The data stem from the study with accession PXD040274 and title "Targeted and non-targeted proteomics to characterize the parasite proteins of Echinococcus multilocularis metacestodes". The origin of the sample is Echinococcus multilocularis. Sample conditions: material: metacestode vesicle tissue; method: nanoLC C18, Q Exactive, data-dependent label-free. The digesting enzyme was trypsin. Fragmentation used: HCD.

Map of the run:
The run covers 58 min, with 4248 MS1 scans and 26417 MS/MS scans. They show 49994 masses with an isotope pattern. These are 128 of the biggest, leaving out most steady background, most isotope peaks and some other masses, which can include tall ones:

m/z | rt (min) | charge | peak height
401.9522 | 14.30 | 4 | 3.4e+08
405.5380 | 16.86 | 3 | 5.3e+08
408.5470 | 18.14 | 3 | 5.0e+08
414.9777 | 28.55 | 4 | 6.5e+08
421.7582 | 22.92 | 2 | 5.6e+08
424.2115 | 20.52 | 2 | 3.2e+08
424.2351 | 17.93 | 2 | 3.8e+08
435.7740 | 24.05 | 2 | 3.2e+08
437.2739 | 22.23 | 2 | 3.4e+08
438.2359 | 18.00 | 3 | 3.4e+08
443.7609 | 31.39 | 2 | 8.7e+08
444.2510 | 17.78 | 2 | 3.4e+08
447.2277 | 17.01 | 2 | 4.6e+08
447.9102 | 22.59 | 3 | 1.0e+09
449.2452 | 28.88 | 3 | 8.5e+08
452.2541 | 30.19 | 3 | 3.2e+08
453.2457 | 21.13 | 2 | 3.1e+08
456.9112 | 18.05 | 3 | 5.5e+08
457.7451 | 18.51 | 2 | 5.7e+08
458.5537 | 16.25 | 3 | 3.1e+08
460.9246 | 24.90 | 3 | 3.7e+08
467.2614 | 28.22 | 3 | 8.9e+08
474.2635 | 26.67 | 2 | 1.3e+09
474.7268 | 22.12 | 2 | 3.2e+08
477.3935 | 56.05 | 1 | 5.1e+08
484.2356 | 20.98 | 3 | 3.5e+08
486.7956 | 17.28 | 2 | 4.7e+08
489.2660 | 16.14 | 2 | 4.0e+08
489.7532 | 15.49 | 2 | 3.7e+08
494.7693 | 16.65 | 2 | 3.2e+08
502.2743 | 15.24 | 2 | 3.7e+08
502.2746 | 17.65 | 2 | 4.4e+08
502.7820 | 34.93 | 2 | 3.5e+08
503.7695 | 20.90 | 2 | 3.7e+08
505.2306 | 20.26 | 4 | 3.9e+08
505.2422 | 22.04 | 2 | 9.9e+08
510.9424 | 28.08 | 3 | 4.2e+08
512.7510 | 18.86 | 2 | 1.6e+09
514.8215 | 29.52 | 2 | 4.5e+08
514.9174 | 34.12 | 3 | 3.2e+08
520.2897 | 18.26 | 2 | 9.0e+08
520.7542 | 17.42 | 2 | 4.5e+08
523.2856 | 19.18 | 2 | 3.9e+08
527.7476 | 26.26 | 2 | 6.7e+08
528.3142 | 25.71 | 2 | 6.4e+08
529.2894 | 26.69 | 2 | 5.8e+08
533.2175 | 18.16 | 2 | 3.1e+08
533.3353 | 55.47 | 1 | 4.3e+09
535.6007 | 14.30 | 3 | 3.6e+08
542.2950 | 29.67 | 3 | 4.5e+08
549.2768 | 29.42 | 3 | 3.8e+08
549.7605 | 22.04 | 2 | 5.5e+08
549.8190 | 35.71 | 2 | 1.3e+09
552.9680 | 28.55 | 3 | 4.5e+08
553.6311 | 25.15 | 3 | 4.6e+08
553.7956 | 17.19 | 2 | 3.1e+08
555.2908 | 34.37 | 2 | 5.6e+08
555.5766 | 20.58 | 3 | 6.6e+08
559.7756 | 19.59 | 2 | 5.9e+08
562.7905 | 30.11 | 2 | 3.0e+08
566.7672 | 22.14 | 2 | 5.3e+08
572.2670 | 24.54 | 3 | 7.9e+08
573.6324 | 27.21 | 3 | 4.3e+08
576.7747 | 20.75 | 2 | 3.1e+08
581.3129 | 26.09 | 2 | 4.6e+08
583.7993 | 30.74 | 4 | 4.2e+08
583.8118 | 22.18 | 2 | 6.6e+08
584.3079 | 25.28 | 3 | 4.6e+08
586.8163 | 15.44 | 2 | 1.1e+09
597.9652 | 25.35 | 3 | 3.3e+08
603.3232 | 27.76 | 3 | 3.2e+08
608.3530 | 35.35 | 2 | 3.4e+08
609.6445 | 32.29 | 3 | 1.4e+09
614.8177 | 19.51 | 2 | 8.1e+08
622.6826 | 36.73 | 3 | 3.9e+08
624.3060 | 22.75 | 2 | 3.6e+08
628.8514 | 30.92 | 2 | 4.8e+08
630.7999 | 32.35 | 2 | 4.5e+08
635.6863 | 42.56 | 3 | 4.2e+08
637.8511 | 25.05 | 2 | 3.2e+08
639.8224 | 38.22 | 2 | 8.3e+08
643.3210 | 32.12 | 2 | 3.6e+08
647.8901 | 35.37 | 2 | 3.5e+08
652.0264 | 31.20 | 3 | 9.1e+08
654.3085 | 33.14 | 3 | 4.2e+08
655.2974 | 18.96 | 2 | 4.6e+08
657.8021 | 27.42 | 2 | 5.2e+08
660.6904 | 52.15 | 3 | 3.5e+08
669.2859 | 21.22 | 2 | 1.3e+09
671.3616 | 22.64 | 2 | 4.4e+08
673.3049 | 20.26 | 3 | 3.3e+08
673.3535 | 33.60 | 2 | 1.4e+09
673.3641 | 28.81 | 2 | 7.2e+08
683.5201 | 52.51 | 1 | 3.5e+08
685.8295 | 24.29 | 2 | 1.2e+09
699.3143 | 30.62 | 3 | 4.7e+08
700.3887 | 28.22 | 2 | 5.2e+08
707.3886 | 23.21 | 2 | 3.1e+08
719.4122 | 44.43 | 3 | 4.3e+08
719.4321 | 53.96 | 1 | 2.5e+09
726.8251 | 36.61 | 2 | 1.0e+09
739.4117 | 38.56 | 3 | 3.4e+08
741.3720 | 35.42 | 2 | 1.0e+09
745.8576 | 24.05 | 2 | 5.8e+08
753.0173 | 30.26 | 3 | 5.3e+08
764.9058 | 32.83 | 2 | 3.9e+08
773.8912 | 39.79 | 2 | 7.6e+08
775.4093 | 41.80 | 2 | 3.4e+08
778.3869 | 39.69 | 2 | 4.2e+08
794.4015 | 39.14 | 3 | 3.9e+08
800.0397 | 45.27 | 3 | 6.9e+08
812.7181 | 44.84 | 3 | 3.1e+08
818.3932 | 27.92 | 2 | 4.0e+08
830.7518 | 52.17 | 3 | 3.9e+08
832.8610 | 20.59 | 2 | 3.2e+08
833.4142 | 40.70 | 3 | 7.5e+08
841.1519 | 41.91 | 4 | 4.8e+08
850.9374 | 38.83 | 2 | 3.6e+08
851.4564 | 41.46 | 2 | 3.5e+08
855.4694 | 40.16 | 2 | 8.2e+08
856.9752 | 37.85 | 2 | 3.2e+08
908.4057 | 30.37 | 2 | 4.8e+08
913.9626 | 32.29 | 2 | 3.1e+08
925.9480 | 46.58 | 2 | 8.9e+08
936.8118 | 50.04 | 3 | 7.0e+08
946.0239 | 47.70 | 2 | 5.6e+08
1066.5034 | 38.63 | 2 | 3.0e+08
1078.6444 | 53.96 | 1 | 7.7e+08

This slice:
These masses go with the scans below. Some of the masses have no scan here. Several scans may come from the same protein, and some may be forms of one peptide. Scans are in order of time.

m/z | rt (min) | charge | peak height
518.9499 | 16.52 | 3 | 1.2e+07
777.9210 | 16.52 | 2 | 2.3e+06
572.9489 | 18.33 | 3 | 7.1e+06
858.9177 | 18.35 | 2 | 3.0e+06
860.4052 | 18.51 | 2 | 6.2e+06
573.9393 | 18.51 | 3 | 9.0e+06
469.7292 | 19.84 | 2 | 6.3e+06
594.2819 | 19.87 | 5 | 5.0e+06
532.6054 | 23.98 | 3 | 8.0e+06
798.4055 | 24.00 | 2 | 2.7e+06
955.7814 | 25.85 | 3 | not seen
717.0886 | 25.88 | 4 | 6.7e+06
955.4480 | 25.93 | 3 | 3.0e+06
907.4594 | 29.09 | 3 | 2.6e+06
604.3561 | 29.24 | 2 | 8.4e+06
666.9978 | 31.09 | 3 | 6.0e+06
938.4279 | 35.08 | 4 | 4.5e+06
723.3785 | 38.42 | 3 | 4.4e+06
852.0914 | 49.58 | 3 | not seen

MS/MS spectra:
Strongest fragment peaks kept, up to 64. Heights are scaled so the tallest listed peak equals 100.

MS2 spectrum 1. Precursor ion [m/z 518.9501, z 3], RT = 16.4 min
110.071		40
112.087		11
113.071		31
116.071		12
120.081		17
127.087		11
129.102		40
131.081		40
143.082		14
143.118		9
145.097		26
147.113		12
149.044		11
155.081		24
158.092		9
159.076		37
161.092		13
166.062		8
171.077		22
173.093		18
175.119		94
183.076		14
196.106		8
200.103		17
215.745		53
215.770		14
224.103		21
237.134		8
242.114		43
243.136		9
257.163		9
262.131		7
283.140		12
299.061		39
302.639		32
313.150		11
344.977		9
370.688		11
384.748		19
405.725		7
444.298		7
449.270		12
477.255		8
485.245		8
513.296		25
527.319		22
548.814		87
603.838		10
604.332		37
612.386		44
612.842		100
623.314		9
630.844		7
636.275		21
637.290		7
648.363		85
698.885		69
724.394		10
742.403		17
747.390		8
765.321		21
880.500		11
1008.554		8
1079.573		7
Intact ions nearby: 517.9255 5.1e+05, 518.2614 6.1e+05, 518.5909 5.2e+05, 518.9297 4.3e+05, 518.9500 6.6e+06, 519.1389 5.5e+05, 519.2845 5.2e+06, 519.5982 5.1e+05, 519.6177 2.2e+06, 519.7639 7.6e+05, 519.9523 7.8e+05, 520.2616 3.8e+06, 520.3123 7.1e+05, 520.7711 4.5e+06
Peptide call: ASTAQAQERPAAVVR - 99%
From: Zinc finger CCCH domain-containing protein 14 (EmuJ_000772600, A0A068YD64)
Peak labels: {"112.087": "imm. R-NH3", "131.081": "a2", "143.082": "internal AA", "145.097": "internal TA-CO", "155.081": "internal TA-H2O", "158.092": "y1-NH3", "159.076": "b2", "173.093": "internal TA", "175.119": "y1", "200.103": "internal AQ", "242.114": "b3-H2O", "257.163": "y2-NH3", "313.150": "b4-H2O", "384.748": "y7^2+", "444.298": "y4", "449.270": "y8^2+", "485.245": "internal AQER", "513.296": "y9^2+", "548.814": "y10^2+", "603.838": "y11-H2O^2+", "604.332": "y11-NH3^2+", "612.386": "y6", "612.842": "y11^2+", "648.363": "y12^2+", "698.885": "y13^2+", "742.403": "y14^2+", "880.500": "y8-NH3", "1008.554": "y9-NH3"}

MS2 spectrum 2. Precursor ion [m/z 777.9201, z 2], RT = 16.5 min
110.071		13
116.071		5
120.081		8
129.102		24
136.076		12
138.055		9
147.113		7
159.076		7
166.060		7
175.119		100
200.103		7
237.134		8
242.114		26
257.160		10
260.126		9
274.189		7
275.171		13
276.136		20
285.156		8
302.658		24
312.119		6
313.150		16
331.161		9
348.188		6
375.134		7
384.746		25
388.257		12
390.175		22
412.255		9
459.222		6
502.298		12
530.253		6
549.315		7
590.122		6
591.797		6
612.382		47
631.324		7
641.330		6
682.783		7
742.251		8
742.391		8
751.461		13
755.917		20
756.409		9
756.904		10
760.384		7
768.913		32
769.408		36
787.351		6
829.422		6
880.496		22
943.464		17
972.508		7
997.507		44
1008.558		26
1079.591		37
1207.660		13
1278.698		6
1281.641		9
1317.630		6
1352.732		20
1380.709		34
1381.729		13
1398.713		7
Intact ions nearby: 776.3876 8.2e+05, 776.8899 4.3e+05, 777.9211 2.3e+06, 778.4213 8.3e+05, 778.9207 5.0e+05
Same neutral mass as scan 1, in a different charge state and at about the same time. Recurring here: scan 1's b2, y1, y6, y7^2+ and y14^2+.
Peptide call: ASTAQAQERPAAVVR - 99%
From: Zinc finger CCCH domain-containing protein 14 (EmuJ_000772600, A0A068YD64)
Peak labels: {"159.076": "b2", "175.119": "y1", "200.103": "internal AQ", "242.114": "b3-H2O", "257.160": "y2-NH3", "260.126": "b3", "274.189": "y2", "313.150": "b4-H2O", "331.161": "b4", "384.746": "y7^2+", "459.222": "b5", "530.253": "b6", "591.797": "b12^2+", "612.382": "y6", "641.330": "b13^2+", "742.391": "y14^2+", "751.461": "y7-NH3", "768.913": "prec-H2O^2+", "769.408": "prec-NH3^2+", "787.351": "b8", "880.496": "y8-NH3", "943.464": "b9", "1008.558": "y9-NH3", "1079.591": "y10-NH3", "1207.660": "y11-NH3", "1278.698": "y12-NH3", "1281.641": "b13", "1352.732": "a14", "1380.709": "b14"}

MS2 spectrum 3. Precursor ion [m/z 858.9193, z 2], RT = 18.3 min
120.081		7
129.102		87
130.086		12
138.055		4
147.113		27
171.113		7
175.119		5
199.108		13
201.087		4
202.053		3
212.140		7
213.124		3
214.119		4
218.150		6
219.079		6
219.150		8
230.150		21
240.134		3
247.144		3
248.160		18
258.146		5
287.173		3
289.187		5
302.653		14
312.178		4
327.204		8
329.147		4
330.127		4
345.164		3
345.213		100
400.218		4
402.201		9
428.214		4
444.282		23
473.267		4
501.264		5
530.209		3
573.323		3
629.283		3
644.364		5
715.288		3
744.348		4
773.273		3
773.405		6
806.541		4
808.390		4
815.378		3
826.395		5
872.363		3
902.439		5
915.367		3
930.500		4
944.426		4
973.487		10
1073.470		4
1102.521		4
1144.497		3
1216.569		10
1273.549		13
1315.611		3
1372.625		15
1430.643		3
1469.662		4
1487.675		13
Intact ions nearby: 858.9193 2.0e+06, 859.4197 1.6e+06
Peptide call: TKGDVNEAEEAEVPTK - 99%
From: Zinc finger CCCH domain-containing protein 14 (EmuJ_000772600, A0A068YD64)
Peak labels: {"129.102": "y1-H2O", "130.086": "y1-NH3", "147.113": "y1", "171.113": "internal PT-CO", "199.108": "internal PT", "201.087": "internal EA", "212.140": "b2-H2O", "213.124": "b2-NH3", "214.119": "internal VN", "230.150": "b2", "248.160": "y2", "287.173": "b3", "327.204": "y3-H2O", "329.147": "internal DVN", "330.127": "internal EAE", "345.213": "y3", "400.218": "internal KGDV", "402.201": "b4", "444.282": "y4", "473.267": "a5", "501.264": "b5", "573.323": "y5", "644.364": "y6", "744.348": "b7", "773.405": "y7", "808.390": "y15^2+", "815.378": "b8", "902.439": "y8", "944.426": "b9", "973.487": "y9", "1073.470": "b10", "1102.521": "y10", "1144.497": "b11", "1216.569": "y11", "1273.549": "b12", "1372.625": "b13", "1430.643": "y13", "1469.662": "b14", "1487.675": "y14"}

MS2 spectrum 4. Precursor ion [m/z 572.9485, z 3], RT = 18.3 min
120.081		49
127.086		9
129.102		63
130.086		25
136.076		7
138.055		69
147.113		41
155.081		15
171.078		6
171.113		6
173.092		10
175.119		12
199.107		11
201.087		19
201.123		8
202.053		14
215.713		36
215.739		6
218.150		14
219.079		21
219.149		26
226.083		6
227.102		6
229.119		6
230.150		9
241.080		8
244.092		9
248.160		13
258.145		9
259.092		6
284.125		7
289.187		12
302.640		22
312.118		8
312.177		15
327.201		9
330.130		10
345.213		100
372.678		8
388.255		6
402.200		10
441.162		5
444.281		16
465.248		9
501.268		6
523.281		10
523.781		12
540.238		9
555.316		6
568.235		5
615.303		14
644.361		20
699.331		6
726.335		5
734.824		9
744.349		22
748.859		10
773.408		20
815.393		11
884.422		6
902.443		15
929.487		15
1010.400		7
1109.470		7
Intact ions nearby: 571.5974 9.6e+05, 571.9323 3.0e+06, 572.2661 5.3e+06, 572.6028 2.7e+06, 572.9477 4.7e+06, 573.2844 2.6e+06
Same neutral mass as scan 3, in a different charge state and at about the same time. Recurring here: that scan's b8, y1, y2, y3, y4, y6, y7 and y8.
Peptide call: TKGDVNEAEEAEVPTK - 99%
From: Zinc finger CCCH domain-containing protein 14 (EmuJ_000772600, A0A068YD64)
Peak labels: {"129.102": "y1-H2O", "130.086": "y1-NH3", "147.113": "y1", "230.150": "b2", "248.160": "y2", "312.118": "internal EAE-H2O", "327.201": "y3-H2O", "330.130": "internal EAE", "345.213": "y3", "372.678": "b7^2+", "402.200": "b4", "444.281": "y4", "501.268": "b5", "555.316": "y5-H2O", "615.303": "b6", "644.361": "y6", "726.335": "b7-H2O", "744.349": "b7", "773.408": "y7", "815.393": "b8", "884.422": "y8-H2O", "902.443": "y8"}

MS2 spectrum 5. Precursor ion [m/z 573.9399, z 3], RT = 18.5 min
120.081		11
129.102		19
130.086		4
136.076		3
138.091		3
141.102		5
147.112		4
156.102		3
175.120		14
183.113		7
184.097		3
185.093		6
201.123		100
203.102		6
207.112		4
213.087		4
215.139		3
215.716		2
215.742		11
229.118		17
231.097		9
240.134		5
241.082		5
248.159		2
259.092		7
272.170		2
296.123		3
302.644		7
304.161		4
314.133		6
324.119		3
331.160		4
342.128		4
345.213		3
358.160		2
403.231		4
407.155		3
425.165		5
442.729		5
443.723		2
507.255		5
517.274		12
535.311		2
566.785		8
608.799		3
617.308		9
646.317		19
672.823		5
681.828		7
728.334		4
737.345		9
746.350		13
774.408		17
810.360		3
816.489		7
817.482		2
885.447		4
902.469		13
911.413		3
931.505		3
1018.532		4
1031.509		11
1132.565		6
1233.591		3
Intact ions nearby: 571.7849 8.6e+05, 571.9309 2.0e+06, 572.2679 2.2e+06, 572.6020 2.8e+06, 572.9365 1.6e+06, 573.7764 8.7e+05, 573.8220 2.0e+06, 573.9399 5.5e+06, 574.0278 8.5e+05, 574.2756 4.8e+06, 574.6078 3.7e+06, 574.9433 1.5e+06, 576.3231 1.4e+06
Peptide call: DLEETTEQKENVER - 99%
From: Myosin heavy chain non muscle (EmuJ_000479300, A0A068Y5H6)
Peak labels: {"175.120": "y1", "185.093": "internal TT-H2O", "201.123": "a2", "203.102": "internal TT", "213.087": "internal ET-H2O", "229.118": "b2", "231.097": "internal ET", "241.082": "internal EE-H2O", "259.092": "internal EE", "304.161": "y2", "358.160": "b3", "403.231": "y3", "442.729": "y7-H2O^2+", "507.255": "y8-H2O^2+", "517.274": "y4", "566.785": "y9^2+", "608.799": "y10-NH3^2+", "617.308": "y10^2+", "646.317": "y5", "672.823": "y11-H2O^2+", "681.828": "y11^2+", "737.345": "y12-H2O^2+", "746.350": "y12^2+", "774.408": "y6", "885.447": "y7-NH3", "902.469": "y7", "1031.509": "y8", "1132.565": "y9", "1233.591": "y10"}

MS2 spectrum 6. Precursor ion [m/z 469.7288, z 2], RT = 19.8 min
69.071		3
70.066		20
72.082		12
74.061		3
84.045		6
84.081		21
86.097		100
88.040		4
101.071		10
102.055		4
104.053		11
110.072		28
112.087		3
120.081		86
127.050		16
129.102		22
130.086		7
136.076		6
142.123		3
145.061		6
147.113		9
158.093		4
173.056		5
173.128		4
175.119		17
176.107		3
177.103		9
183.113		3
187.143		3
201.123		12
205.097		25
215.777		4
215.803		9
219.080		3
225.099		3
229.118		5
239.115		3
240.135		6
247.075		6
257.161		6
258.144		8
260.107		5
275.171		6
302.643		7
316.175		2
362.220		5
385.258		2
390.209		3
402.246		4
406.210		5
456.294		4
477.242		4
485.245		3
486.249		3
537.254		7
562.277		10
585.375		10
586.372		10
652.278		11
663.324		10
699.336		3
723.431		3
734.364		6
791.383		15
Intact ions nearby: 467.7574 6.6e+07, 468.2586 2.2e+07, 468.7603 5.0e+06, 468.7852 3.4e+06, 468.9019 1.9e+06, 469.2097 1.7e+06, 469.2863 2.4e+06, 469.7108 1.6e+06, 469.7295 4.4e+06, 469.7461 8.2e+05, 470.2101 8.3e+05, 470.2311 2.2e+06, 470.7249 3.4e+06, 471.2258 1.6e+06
Peptide call: FGATC(+57.02)LNR - 99%
From: Zinc finger CCCH domain-containing protein 14 (EmuJ_000772600, A0A068YD64)
Peak labels: {"74.061": "imm. T", "86.097": "imm. L/I", "112.087": "imm. R-NH3", "120.081": "imm. F", "158.093": "y1-NH3", "175.119": "y1", "177.103": "a2", "205.097": "b2", "402.246": "y3", "562.277": "y4", "663.324": "y5", "734.364": "y6", "791.383": "y7"}

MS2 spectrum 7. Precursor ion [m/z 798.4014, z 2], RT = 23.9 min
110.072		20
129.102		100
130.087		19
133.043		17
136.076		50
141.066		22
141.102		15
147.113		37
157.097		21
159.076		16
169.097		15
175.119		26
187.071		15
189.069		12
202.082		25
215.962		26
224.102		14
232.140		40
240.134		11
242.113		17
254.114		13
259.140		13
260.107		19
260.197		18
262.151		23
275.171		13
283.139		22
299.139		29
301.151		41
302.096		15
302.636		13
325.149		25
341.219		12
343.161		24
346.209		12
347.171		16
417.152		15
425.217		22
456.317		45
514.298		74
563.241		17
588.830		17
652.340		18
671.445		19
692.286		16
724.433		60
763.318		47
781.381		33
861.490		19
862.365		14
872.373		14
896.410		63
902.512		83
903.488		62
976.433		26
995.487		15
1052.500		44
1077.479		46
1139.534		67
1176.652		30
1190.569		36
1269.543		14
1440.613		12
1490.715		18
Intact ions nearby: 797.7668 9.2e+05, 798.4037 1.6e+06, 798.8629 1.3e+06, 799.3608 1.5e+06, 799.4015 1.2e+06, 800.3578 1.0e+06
Peptide call: GTTC(+57.02)PFAHPIPAAGAK - 99%
From: Zinc finger CCCH domain-containing protein 14 (EmuJ_000772600, A0A068YD64)
Peak labels: {"110.072": "imm. H", "129.102": "y1-H2O", "130.087": "y1-NH3", "133.043": "imm. C(cam)", "141.066": "b2-H2O", "147.113": "y1", "159.076": "b2", "240.134": "internal PAA", "242.113": "b3-H2O", "275.171": "y3", "346.209": "y4", "514.298": "y6", "588.830": "y12^2+", "724.433": "y8", "861.490": "y9", "872.373": "b8", "1176.652": "y12"}

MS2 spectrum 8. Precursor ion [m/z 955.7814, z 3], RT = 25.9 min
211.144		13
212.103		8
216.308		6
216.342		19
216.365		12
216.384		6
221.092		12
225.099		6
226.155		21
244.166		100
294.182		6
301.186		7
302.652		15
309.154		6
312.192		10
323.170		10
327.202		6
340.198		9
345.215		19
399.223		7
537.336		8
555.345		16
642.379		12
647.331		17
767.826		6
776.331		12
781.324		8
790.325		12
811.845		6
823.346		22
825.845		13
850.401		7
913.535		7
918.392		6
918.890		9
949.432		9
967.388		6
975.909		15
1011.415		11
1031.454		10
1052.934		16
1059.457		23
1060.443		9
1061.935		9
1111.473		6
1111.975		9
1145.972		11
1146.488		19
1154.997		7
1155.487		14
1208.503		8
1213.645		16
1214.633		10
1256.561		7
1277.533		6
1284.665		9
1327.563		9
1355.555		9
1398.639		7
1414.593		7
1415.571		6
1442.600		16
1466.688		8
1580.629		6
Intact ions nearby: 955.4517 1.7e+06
Peptide call: YGAQC(+57.02)SRPGC(+57.02)AFSHAGQDATVSPLTPK at M+2 - 99%
From: Zinc finger CCCH domain-containing protein 14 (EmuJ_000772600, A0A068YD64)
Peak labels: {"211.144": "internal PL", "221.092": "b2", "225.099": "internal SH", "226.155": "y2-H2O", "244.166": "y2", "294.182": "internal PLT-H2O", "312.192": "internal PLT", "327.202": "y3-H2O", "345.215": "y3", "399.223": "internal SPLT", "537.336": "y5-H2O", "555.345": "y5", "642.379": "y6", "781.324": "b14-H2O^2+", "790.325": "b14^2+", "823.346": "b7", "825.845": "b15^2+", "913.535": "y9", "918.392": "b17^2+", "918.890": "b17^2+ isotope", "949.432": "prec-NH3^3+", "967.388": "b18-NH3^2+", "975.909": "b18^2+", "1011.415": "b19^2+", "1052.934": "b20-H2O^2+", "1061.935": "b20^2+", "1111.473": "b21^2+", "1111.975": "b21^2+ isotope", "1145.972": "b22-H2O^2+", "1146.488": "b22-NH3^2+", "1154.997": "b22^2+", "1208.503": "b11", "1213.645": "y12", "1284.665": "y13", "1327.563": "a12", "1355.555": "b12", "1414.593": "a13", "1442.600": "b13"}

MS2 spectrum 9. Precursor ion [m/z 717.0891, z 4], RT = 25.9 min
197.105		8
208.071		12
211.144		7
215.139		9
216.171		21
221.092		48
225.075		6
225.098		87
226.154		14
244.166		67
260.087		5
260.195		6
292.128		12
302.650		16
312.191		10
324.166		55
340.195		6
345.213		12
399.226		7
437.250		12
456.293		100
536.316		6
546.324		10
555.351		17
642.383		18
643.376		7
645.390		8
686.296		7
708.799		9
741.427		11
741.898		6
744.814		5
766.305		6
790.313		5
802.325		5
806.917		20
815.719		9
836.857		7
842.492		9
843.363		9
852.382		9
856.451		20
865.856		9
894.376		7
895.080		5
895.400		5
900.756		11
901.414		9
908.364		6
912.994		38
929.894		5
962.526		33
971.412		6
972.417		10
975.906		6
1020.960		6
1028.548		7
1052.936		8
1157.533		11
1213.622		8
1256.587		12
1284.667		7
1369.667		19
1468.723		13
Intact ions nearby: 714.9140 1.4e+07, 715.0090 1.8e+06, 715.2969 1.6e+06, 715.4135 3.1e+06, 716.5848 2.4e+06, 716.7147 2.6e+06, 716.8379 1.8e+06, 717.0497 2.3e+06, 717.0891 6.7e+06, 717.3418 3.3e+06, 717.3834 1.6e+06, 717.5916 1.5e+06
Peptide call: YGAQC(+57.02)SRPGC(+57.02)AFSHAGQDATVSPLTPK at M+2 - 90%
From: Zinc finger CCCH domain-containing protein 14 (EmuJ_000772600, A0A068YD64)
Peak labels: {"221.092": "b2", "226.154": "y2-H2O", "244.166": "y2", "292.128": "b3", "312.191": "internal PLT", "345.213": "y3", "399.226": "internal SPLT", "555.351": "y5", "642.383": "y6", "842.492": "y8", "900.756": "y26^3+", "975.906": "b18^2+", "1028.548": "y10", "1052.936": "b20-H2O^2+", "1213.622": "y12", "1284.667": "y13"}

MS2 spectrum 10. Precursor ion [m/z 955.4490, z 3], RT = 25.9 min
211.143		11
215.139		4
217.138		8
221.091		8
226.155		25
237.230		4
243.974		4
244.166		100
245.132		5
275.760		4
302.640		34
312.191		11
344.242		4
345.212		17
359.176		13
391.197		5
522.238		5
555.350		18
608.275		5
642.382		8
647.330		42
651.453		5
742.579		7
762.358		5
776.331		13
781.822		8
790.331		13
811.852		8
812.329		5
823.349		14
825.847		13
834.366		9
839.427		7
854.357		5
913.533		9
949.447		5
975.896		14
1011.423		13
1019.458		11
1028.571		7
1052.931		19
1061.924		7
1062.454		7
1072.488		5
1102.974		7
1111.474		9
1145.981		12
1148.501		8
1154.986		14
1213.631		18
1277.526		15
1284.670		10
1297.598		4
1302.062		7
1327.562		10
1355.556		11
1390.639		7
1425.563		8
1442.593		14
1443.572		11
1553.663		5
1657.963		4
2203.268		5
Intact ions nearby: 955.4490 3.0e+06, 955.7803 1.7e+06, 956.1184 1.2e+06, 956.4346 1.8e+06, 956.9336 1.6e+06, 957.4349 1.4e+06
Peptide call: YGAQC(+57.02)SRPGC(+57.02)AFSHAGQDATVSPLTPK at M+1 - 99%
From: Zinc finger CCCH domain-containing protein 14 (EmuJ_000772600, A0A068YD64)
Peak labels: {"211.143": "internal PL", "215.139": "internal LT", "221.091": "b2", "226.155": "y2-H2O", "244.166": "y2", "312.191": "internal PLT", "345.212": "y3", "555.350": "y5", "642.382": "y6", "781.822": "b14-NH3^2+", "790.331": "b14^2+", "823.349": "b7", "825.847": "b15^2+", "854.357": "b16^2+", "913.533": "y9", "949.447": "prec-NH3^3+", "975.896": "b18^2+", "1011.423": "b19^2+", "1028.571": "y10", "1052.931": "b20-H2O^2+", "1102.974": "b21-NH3^2+", "1111.474": "b21^2+", "1145.981": "b22-H2O^2+", "1154.986": "b22^2+", "1213.631": "y12", "1284.670": "y13", "1302.062": "b25-NH3^2+", "1327.562": "a12", "1355.556": "b12", "1425.563": "b13-NH3", "1442.593": "b13"}

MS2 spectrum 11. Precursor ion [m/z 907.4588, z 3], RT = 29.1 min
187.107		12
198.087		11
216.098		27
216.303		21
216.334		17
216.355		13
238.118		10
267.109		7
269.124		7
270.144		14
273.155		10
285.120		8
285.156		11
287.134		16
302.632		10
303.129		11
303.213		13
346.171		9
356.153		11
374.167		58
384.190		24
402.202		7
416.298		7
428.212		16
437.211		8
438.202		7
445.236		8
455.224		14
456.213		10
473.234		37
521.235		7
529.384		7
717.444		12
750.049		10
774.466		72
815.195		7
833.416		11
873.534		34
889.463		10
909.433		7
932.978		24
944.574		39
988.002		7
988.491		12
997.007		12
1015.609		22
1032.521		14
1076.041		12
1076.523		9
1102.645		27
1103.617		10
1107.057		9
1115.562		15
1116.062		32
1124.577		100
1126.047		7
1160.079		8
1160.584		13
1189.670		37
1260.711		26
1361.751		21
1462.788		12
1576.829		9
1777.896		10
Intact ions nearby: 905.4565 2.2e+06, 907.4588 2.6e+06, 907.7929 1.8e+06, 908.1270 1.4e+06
Peptide call: VSTNAPSAQSSNNTTASSAAVGGMLLKR - 99%
From: Zinc finger CCCH domain-containing protein 14 (EmuJ_000772600, A0A068YD64)
Peak labels: {"187.107": "b2", "198.087": "internal TN-H2O", "216.098": "internal TN", "269.124": "internal TNA-H2O", "270.144": "b3-H2O", "285.120": "internal STN-H2O", "285.156": "internal AVGG", "287.134": "internal TNA", "303.129": "internal STN", "303.213": "y2", "374.167": "internal STNA", "384.190": "b4-H2O", "402.202": "b4", "416.298": "y3", "445.236": "a5", "455.224": "b5-H2O", "456.213": "b5-NH3", "473.234": "b5", "529.384": "y4", "717.444": "y6", "774.466": "y7", "873.534": "y8", "889.463": "y18^2+", "932.978": "y19^2+", "944.574": "y9", "988.002": "y20-H2O^2+", "988.491": "y20-NH3^2+", "997.007": "y20^2+", "1015.609": "y10", "1032.521": "y21^2+", "1076.041": "y22^2+", "1102.645": "y11", "1115.562": "y23-H2O^2+", "1116.062": "y23-NH3^2+", "1124.577": "y23^2+", "1160.079": "y24^2+", "1160.584": "y24^2+ isotope", "1189.670": "y12", "1260.711": "y13", "1361.751": "y14", "1462.788": "y15", "1576.829": "y16", "1777.896": "y18"}

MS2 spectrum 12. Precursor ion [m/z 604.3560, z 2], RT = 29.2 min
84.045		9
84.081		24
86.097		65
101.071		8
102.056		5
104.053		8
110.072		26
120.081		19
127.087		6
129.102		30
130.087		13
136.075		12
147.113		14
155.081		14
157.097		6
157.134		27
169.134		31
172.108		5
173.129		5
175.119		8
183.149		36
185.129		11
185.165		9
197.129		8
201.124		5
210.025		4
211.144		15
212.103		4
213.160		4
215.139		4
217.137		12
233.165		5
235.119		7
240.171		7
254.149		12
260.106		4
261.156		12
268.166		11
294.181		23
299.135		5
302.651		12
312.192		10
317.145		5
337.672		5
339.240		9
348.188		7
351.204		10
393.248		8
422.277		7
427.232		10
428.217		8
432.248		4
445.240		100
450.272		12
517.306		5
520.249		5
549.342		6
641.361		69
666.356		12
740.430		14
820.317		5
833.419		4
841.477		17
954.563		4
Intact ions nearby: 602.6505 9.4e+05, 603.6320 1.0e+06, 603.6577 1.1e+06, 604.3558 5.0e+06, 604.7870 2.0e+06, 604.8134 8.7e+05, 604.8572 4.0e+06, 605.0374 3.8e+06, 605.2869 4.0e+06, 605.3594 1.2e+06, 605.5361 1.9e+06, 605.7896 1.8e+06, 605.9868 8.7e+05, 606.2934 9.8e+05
Peptide call: VGPLTVPVPSNK - 99%
From: Zinc finger CCCH domain-containing protein 14 (EmuJ_000772600, A0A068YD64)
Peak labels: {"84.081": "imm. K-NH3", "86.097": "imm. L/I", "127.087": "internal GP-CO", "129.102": "a2", "130.087": "y1-NH3", "147.113": "y1", "155.081": "internal GP", "157.097": "b2", "169.134": "internal VP-CO", "173.129": "internal TV-CO", "183.149": "internal PL-CO", "197.129": "internal VP", "201.124": "internal TV", "211.144": "internal PL", "215.139": "internal LT", "254.149": "b3", "261.156": "y2", "268.166": "internal GPL", "294.181": "internal PVP", "299.135": "internal PSN", "312.192": "internal PLT", "348.188": "y3", "393.248": "internal VPVP", "427.232": "y4-H2O", "428.217": "y4-NH3", "445.240": "y4", "450.272": "b5-H2O", "517.306": "y10-H2O^2+", "549.342": "b6-H2O", "641.361": "y6", "740.430": "y7", "841.477": "y8", "954.563": "y9"}

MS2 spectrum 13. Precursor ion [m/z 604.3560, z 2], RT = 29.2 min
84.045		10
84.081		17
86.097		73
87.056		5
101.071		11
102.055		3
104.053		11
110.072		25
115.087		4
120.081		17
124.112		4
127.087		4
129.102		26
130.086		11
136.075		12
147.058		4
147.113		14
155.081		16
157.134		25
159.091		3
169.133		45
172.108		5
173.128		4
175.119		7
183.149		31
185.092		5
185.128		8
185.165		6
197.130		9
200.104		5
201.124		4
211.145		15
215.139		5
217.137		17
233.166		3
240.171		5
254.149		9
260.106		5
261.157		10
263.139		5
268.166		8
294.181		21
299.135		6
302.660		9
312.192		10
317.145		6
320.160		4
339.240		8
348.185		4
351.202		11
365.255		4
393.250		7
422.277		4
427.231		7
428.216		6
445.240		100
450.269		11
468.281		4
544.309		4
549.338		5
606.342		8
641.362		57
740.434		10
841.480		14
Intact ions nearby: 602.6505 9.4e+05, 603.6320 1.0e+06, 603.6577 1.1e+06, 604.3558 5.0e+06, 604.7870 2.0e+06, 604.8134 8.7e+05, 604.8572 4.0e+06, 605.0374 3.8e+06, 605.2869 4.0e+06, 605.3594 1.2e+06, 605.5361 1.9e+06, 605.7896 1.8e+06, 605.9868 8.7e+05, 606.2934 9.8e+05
The same precursor as scan 12 and at about the same time. The peaks in common include scan 12's b3, y1, y2, y3, y4, y6, y7 and y8.
Peptide call: VGPLTVPVPSNK - 99%
From: Zinc finger CCCH domain-containing protein 14 (EmuJ_000772600, A0A068YD64)
Peak labels: {"84.081": "imm. K-NH3", "86.097": "imm. L/I", "87.056": "imm. N", "127.087": "internal GP-CO", "129.102": "a2", "130.086": "y1-NH3", "147.113": "y1", "155.081": "internal GP", "169.133": "internal VP-CO", "173.128": "internal TV-CO", "183.149": "internal PL-CO", "185.092": "internal PS", "197.130": "internal VP", "201.124": "internal TV", "211.145": "internal PL", "215.139": "internal LT", "254.149": "b3", "261.157": "y2", "268.166": "internal GPL", "294.181": "internal PVP", "299.135": "internal PSN", "312.192": "internal PLT", "348.185": "y3", "393.250": "internal VPVP", "427.231": "y4-H2O", "428.216": "y4-NH3", "445.240": "y4", "450.269": "b5-H2O", "468.281": "b5", "544.309": "y5", "549.338": "b6-H2O", "641.362": "y6", "740.434": "y7", "841.480": "y8"}

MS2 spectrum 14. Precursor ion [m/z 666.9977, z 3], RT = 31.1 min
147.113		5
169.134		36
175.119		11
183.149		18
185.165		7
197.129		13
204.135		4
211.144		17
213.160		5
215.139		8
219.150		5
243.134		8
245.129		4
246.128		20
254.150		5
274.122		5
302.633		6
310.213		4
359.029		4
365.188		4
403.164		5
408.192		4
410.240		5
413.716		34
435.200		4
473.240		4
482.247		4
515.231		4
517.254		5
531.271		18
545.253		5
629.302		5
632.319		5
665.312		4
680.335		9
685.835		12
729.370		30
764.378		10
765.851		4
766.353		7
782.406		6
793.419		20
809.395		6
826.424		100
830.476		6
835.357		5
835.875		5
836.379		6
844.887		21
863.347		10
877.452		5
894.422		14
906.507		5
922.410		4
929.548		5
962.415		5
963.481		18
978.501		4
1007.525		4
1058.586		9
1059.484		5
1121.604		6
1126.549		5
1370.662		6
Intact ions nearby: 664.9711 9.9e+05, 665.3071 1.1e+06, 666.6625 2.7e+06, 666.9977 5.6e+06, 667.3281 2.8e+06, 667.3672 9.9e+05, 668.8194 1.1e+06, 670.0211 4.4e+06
Peptide call: LPVGTC(+57.02)PFYHPPTPVC(+57.02)R at M+1 - 99%
From: Zinc finger CCCH domain-containing protein 14 (EmuJ_000772600, A0A068YD64)
Peak labels: {"169.134": "internal PV-CO", "175.119": "y1", "183.149": "a2", "197.129": "internal PV", "211.144": "b2", "245.129": "internal PF", "254.150": "internal PVG", "310.213": "b3", "365.188": "y6^2+", "408.192": "internal PFY", "413.716": "y7^2+", "473.240": "y8-H2O^2+", "482.247": "y8^2+", "515.231": "internal PVGTC(+57.02)", "531.271": "y4", "545.253": "internal PFYH", "632.319": "y5", "685.835": "y11^2+", "729.370": "y6", "765.851": "y12^2+", "766.353": "y12^2+ isotope", "809.395": "y7-NH3", "826.424": "y7", "835.875": "y14-H2O^2+", "836.379": "y14-NH3^2+", "844.887": "y14^2+", "894.422": "y15^2+", "963.481": "y8", "1126.549": "y9", "1370.662": "y11"}

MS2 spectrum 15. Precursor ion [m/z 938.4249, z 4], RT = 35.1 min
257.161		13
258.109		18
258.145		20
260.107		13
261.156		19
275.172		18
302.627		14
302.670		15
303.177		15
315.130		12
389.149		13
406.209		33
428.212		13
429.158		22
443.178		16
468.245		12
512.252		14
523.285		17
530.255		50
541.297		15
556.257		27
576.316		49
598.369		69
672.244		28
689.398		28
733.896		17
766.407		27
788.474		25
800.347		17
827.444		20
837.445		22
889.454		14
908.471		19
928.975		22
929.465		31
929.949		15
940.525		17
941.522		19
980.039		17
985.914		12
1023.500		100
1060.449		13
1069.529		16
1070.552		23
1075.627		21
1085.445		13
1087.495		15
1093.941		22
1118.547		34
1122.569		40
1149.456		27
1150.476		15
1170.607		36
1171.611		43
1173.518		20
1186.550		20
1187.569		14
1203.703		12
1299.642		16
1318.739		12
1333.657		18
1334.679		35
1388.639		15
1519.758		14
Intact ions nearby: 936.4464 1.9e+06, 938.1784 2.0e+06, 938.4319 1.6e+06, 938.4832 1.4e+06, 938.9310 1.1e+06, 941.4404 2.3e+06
Peptide call: LPSEEPIAADVVN(+0.98)VQTDENEFTEENSHSHPGDNK at M+1 - 40% or LPSEEPIAADVVNVQTDENEFTEENSHSHPGDNK at M+2 - 35% or LPSEEPIAADVVNVQ(+0.98)TDENEFTEENSHSHPGDNK at M+1 - 10%
The 1 Da shift has two readings: isotope or deamidation.
From: Zinc finger CCCH domain-containing protein 14 (EmuJ_000772600, A0A068YD64)
Peak labels under the best match: {"258.109": "internal AAD", "261.156": "y2", "443.178": "internal PSEE", "468.245": "internal PIAAD", "512.252": "y5-H2O", "530.255": "y5", "556.257": "b5", "766.407": "b7", "837.445": "b8", "908.471": "b9", "985.914": "y17^2+", "1023.500": "b10", "1085.445": "y19-NH3^2+", "1093.941": "y19^2+", "1122.569": "b11", "1149.456": "y20-NH3^2+"}

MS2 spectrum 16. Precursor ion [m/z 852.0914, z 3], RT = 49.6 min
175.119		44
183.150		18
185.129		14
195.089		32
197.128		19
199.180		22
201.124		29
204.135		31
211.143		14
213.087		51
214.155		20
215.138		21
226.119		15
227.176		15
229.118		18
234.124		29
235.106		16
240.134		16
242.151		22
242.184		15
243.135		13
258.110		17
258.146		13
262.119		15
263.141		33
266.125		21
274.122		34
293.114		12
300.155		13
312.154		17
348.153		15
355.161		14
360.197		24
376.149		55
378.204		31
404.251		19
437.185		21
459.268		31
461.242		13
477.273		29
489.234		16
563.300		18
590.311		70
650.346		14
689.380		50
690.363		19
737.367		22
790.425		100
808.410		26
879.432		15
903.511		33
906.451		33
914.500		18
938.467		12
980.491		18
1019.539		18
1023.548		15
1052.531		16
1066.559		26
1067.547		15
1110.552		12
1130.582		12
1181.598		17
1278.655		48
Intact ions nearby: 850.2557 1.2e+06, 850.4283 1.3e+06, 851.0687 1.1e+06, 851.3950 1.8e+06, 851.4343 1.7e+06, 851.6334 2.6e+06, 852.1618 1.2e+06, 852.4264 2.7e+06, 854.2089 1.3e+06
Peptide call: LSELGAFADEELPDYITVMVANR at M+1 - 99%
From: Zinc finger CCCH domain-containing protein 14 (EmuJ_000772600, A0A068YD64)
Peak labels: {"175.119": "y1", "201.124": "b2", "242.151": "internal LGA", "300.155": "internal ELG", "312.154": "b3-H2O", "360.197": "y3", "376.149": "internal PDY", "378.204": "internal YIT", "459.268": "y4", "477.273": "internal YITV", "489.234": "internal LPDY", "590.311": "y5", "689.380": "y6", "790.425": "y7", "903.511": "y8", "1181.598": "y10", "1278.655": "y11"}

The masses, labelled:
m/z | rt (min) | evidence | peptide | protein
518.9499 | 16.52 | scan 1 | ASTAQAQERPAAVVR | Zinc finger CCCH domain-containing protein 14 (A0A068YD64)
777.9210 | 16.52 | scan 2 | ASTAQAQERPAAVVR | Zinc finger CCCH domain-containing protein 14 (A0A068YD64)
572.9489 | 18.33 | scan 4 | TKGDVNEAEEAEVPTK | Zinc finger CCCH domain-containing protein 14 (A0A068YD64)
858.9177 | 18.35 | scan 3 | TKGDVNEAEEAEVPTK | Zinc finger CCCH domain-containing protein 14 (A0A068YD64)
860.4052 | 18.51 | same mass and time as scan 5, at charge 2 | DLEETTEQKENVER | Myosin heavy chain non muscle (A0A068Y5H6)
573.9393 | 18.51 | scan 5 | DLEETTEQKENVER | Myosin heavy chain non muscle (A0A068Y5H6)
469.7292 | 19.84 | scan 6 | FGATC(+57.02)LNR | Zinc finger CCCH domain-containing protein 14 (A0A068YD64)
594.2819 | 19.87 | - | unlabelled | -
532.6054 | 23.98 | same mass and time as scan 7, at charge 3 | GTTC(+57.02)PFAHPIPAAGAK | Zinc finger CCCH domain-containing protein 14 (A0A068YD64)
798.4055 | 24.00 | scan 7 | GTTC(+57.02)PFAHPIPAAGAK | Zinc finger CCCH domain-containing protein 14 (A0A068YD64)
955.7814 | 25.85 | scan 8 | YGAQC(+57.02)SRPGC(+57.02)AFSHAGQDATVSPLTPK at M+2 | Zinc finger CCCH domain-containing protein 14 (A0A068YD64)
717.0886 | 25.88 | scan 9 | YGAQC(+57.02)SRPGC(+57.02)AFSHAGQDATVSPLTPK at M+2 | Zinc finger CCCH domain-containing protein 14 (A0A068YD64)
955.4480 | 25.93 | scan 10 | YGAQC(+57.02)SRPGC(+57.02)AFSHAGQDATVSPLTPK at M+1 | Zinc finger CCCH domain-containing protein 14 (A0A068YD64)
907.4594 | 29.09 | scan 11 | VSTNAPSAQSSNNTTASSAAVGGMLLKR | Zinc finger CCCH domain-containing protein 14 (A0A068YD64)
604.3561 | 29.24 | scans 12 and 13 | VGPLTVPVPSNK | Zinc finger CCCH domain-containing protein 14 (A0A068YD64)
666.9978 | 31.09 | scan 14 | LPVGTC(+57.02)PFYHPPTPVC(+57.02)R at M+1 | Zinc finger CCCH domain-containing protein 14 (A0A068YD64)
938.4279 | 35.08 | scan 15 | LPSEEPIAADVVN(+0.98)VQTDENEFTEENSHSHPGDNK at M+1 (uncertain) | Zinc finger CCCH domain-containing protein 14 (A0A068YD64)
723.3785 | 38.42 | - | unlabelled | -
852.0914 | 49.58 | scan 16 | LSELGAFADEELPDYITVMVANR at M+1 | Zinc finger CCCH domain-containing protein 14 (A0A068YD64)

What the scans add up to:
- Scans 1, 2, 3, 4, 6, 7, 8, 9, 10, 11, 12, 13, 14, 15 and 16: 10 peptides of Zinc finger CCCH domain-containing protein 14 (EmuJ_000772600, A0A068YD64). These scans cover residues 47-69, 156-189, 229-256, 263-277, 296-311, 467-493 and 504-556 of its 608 residues.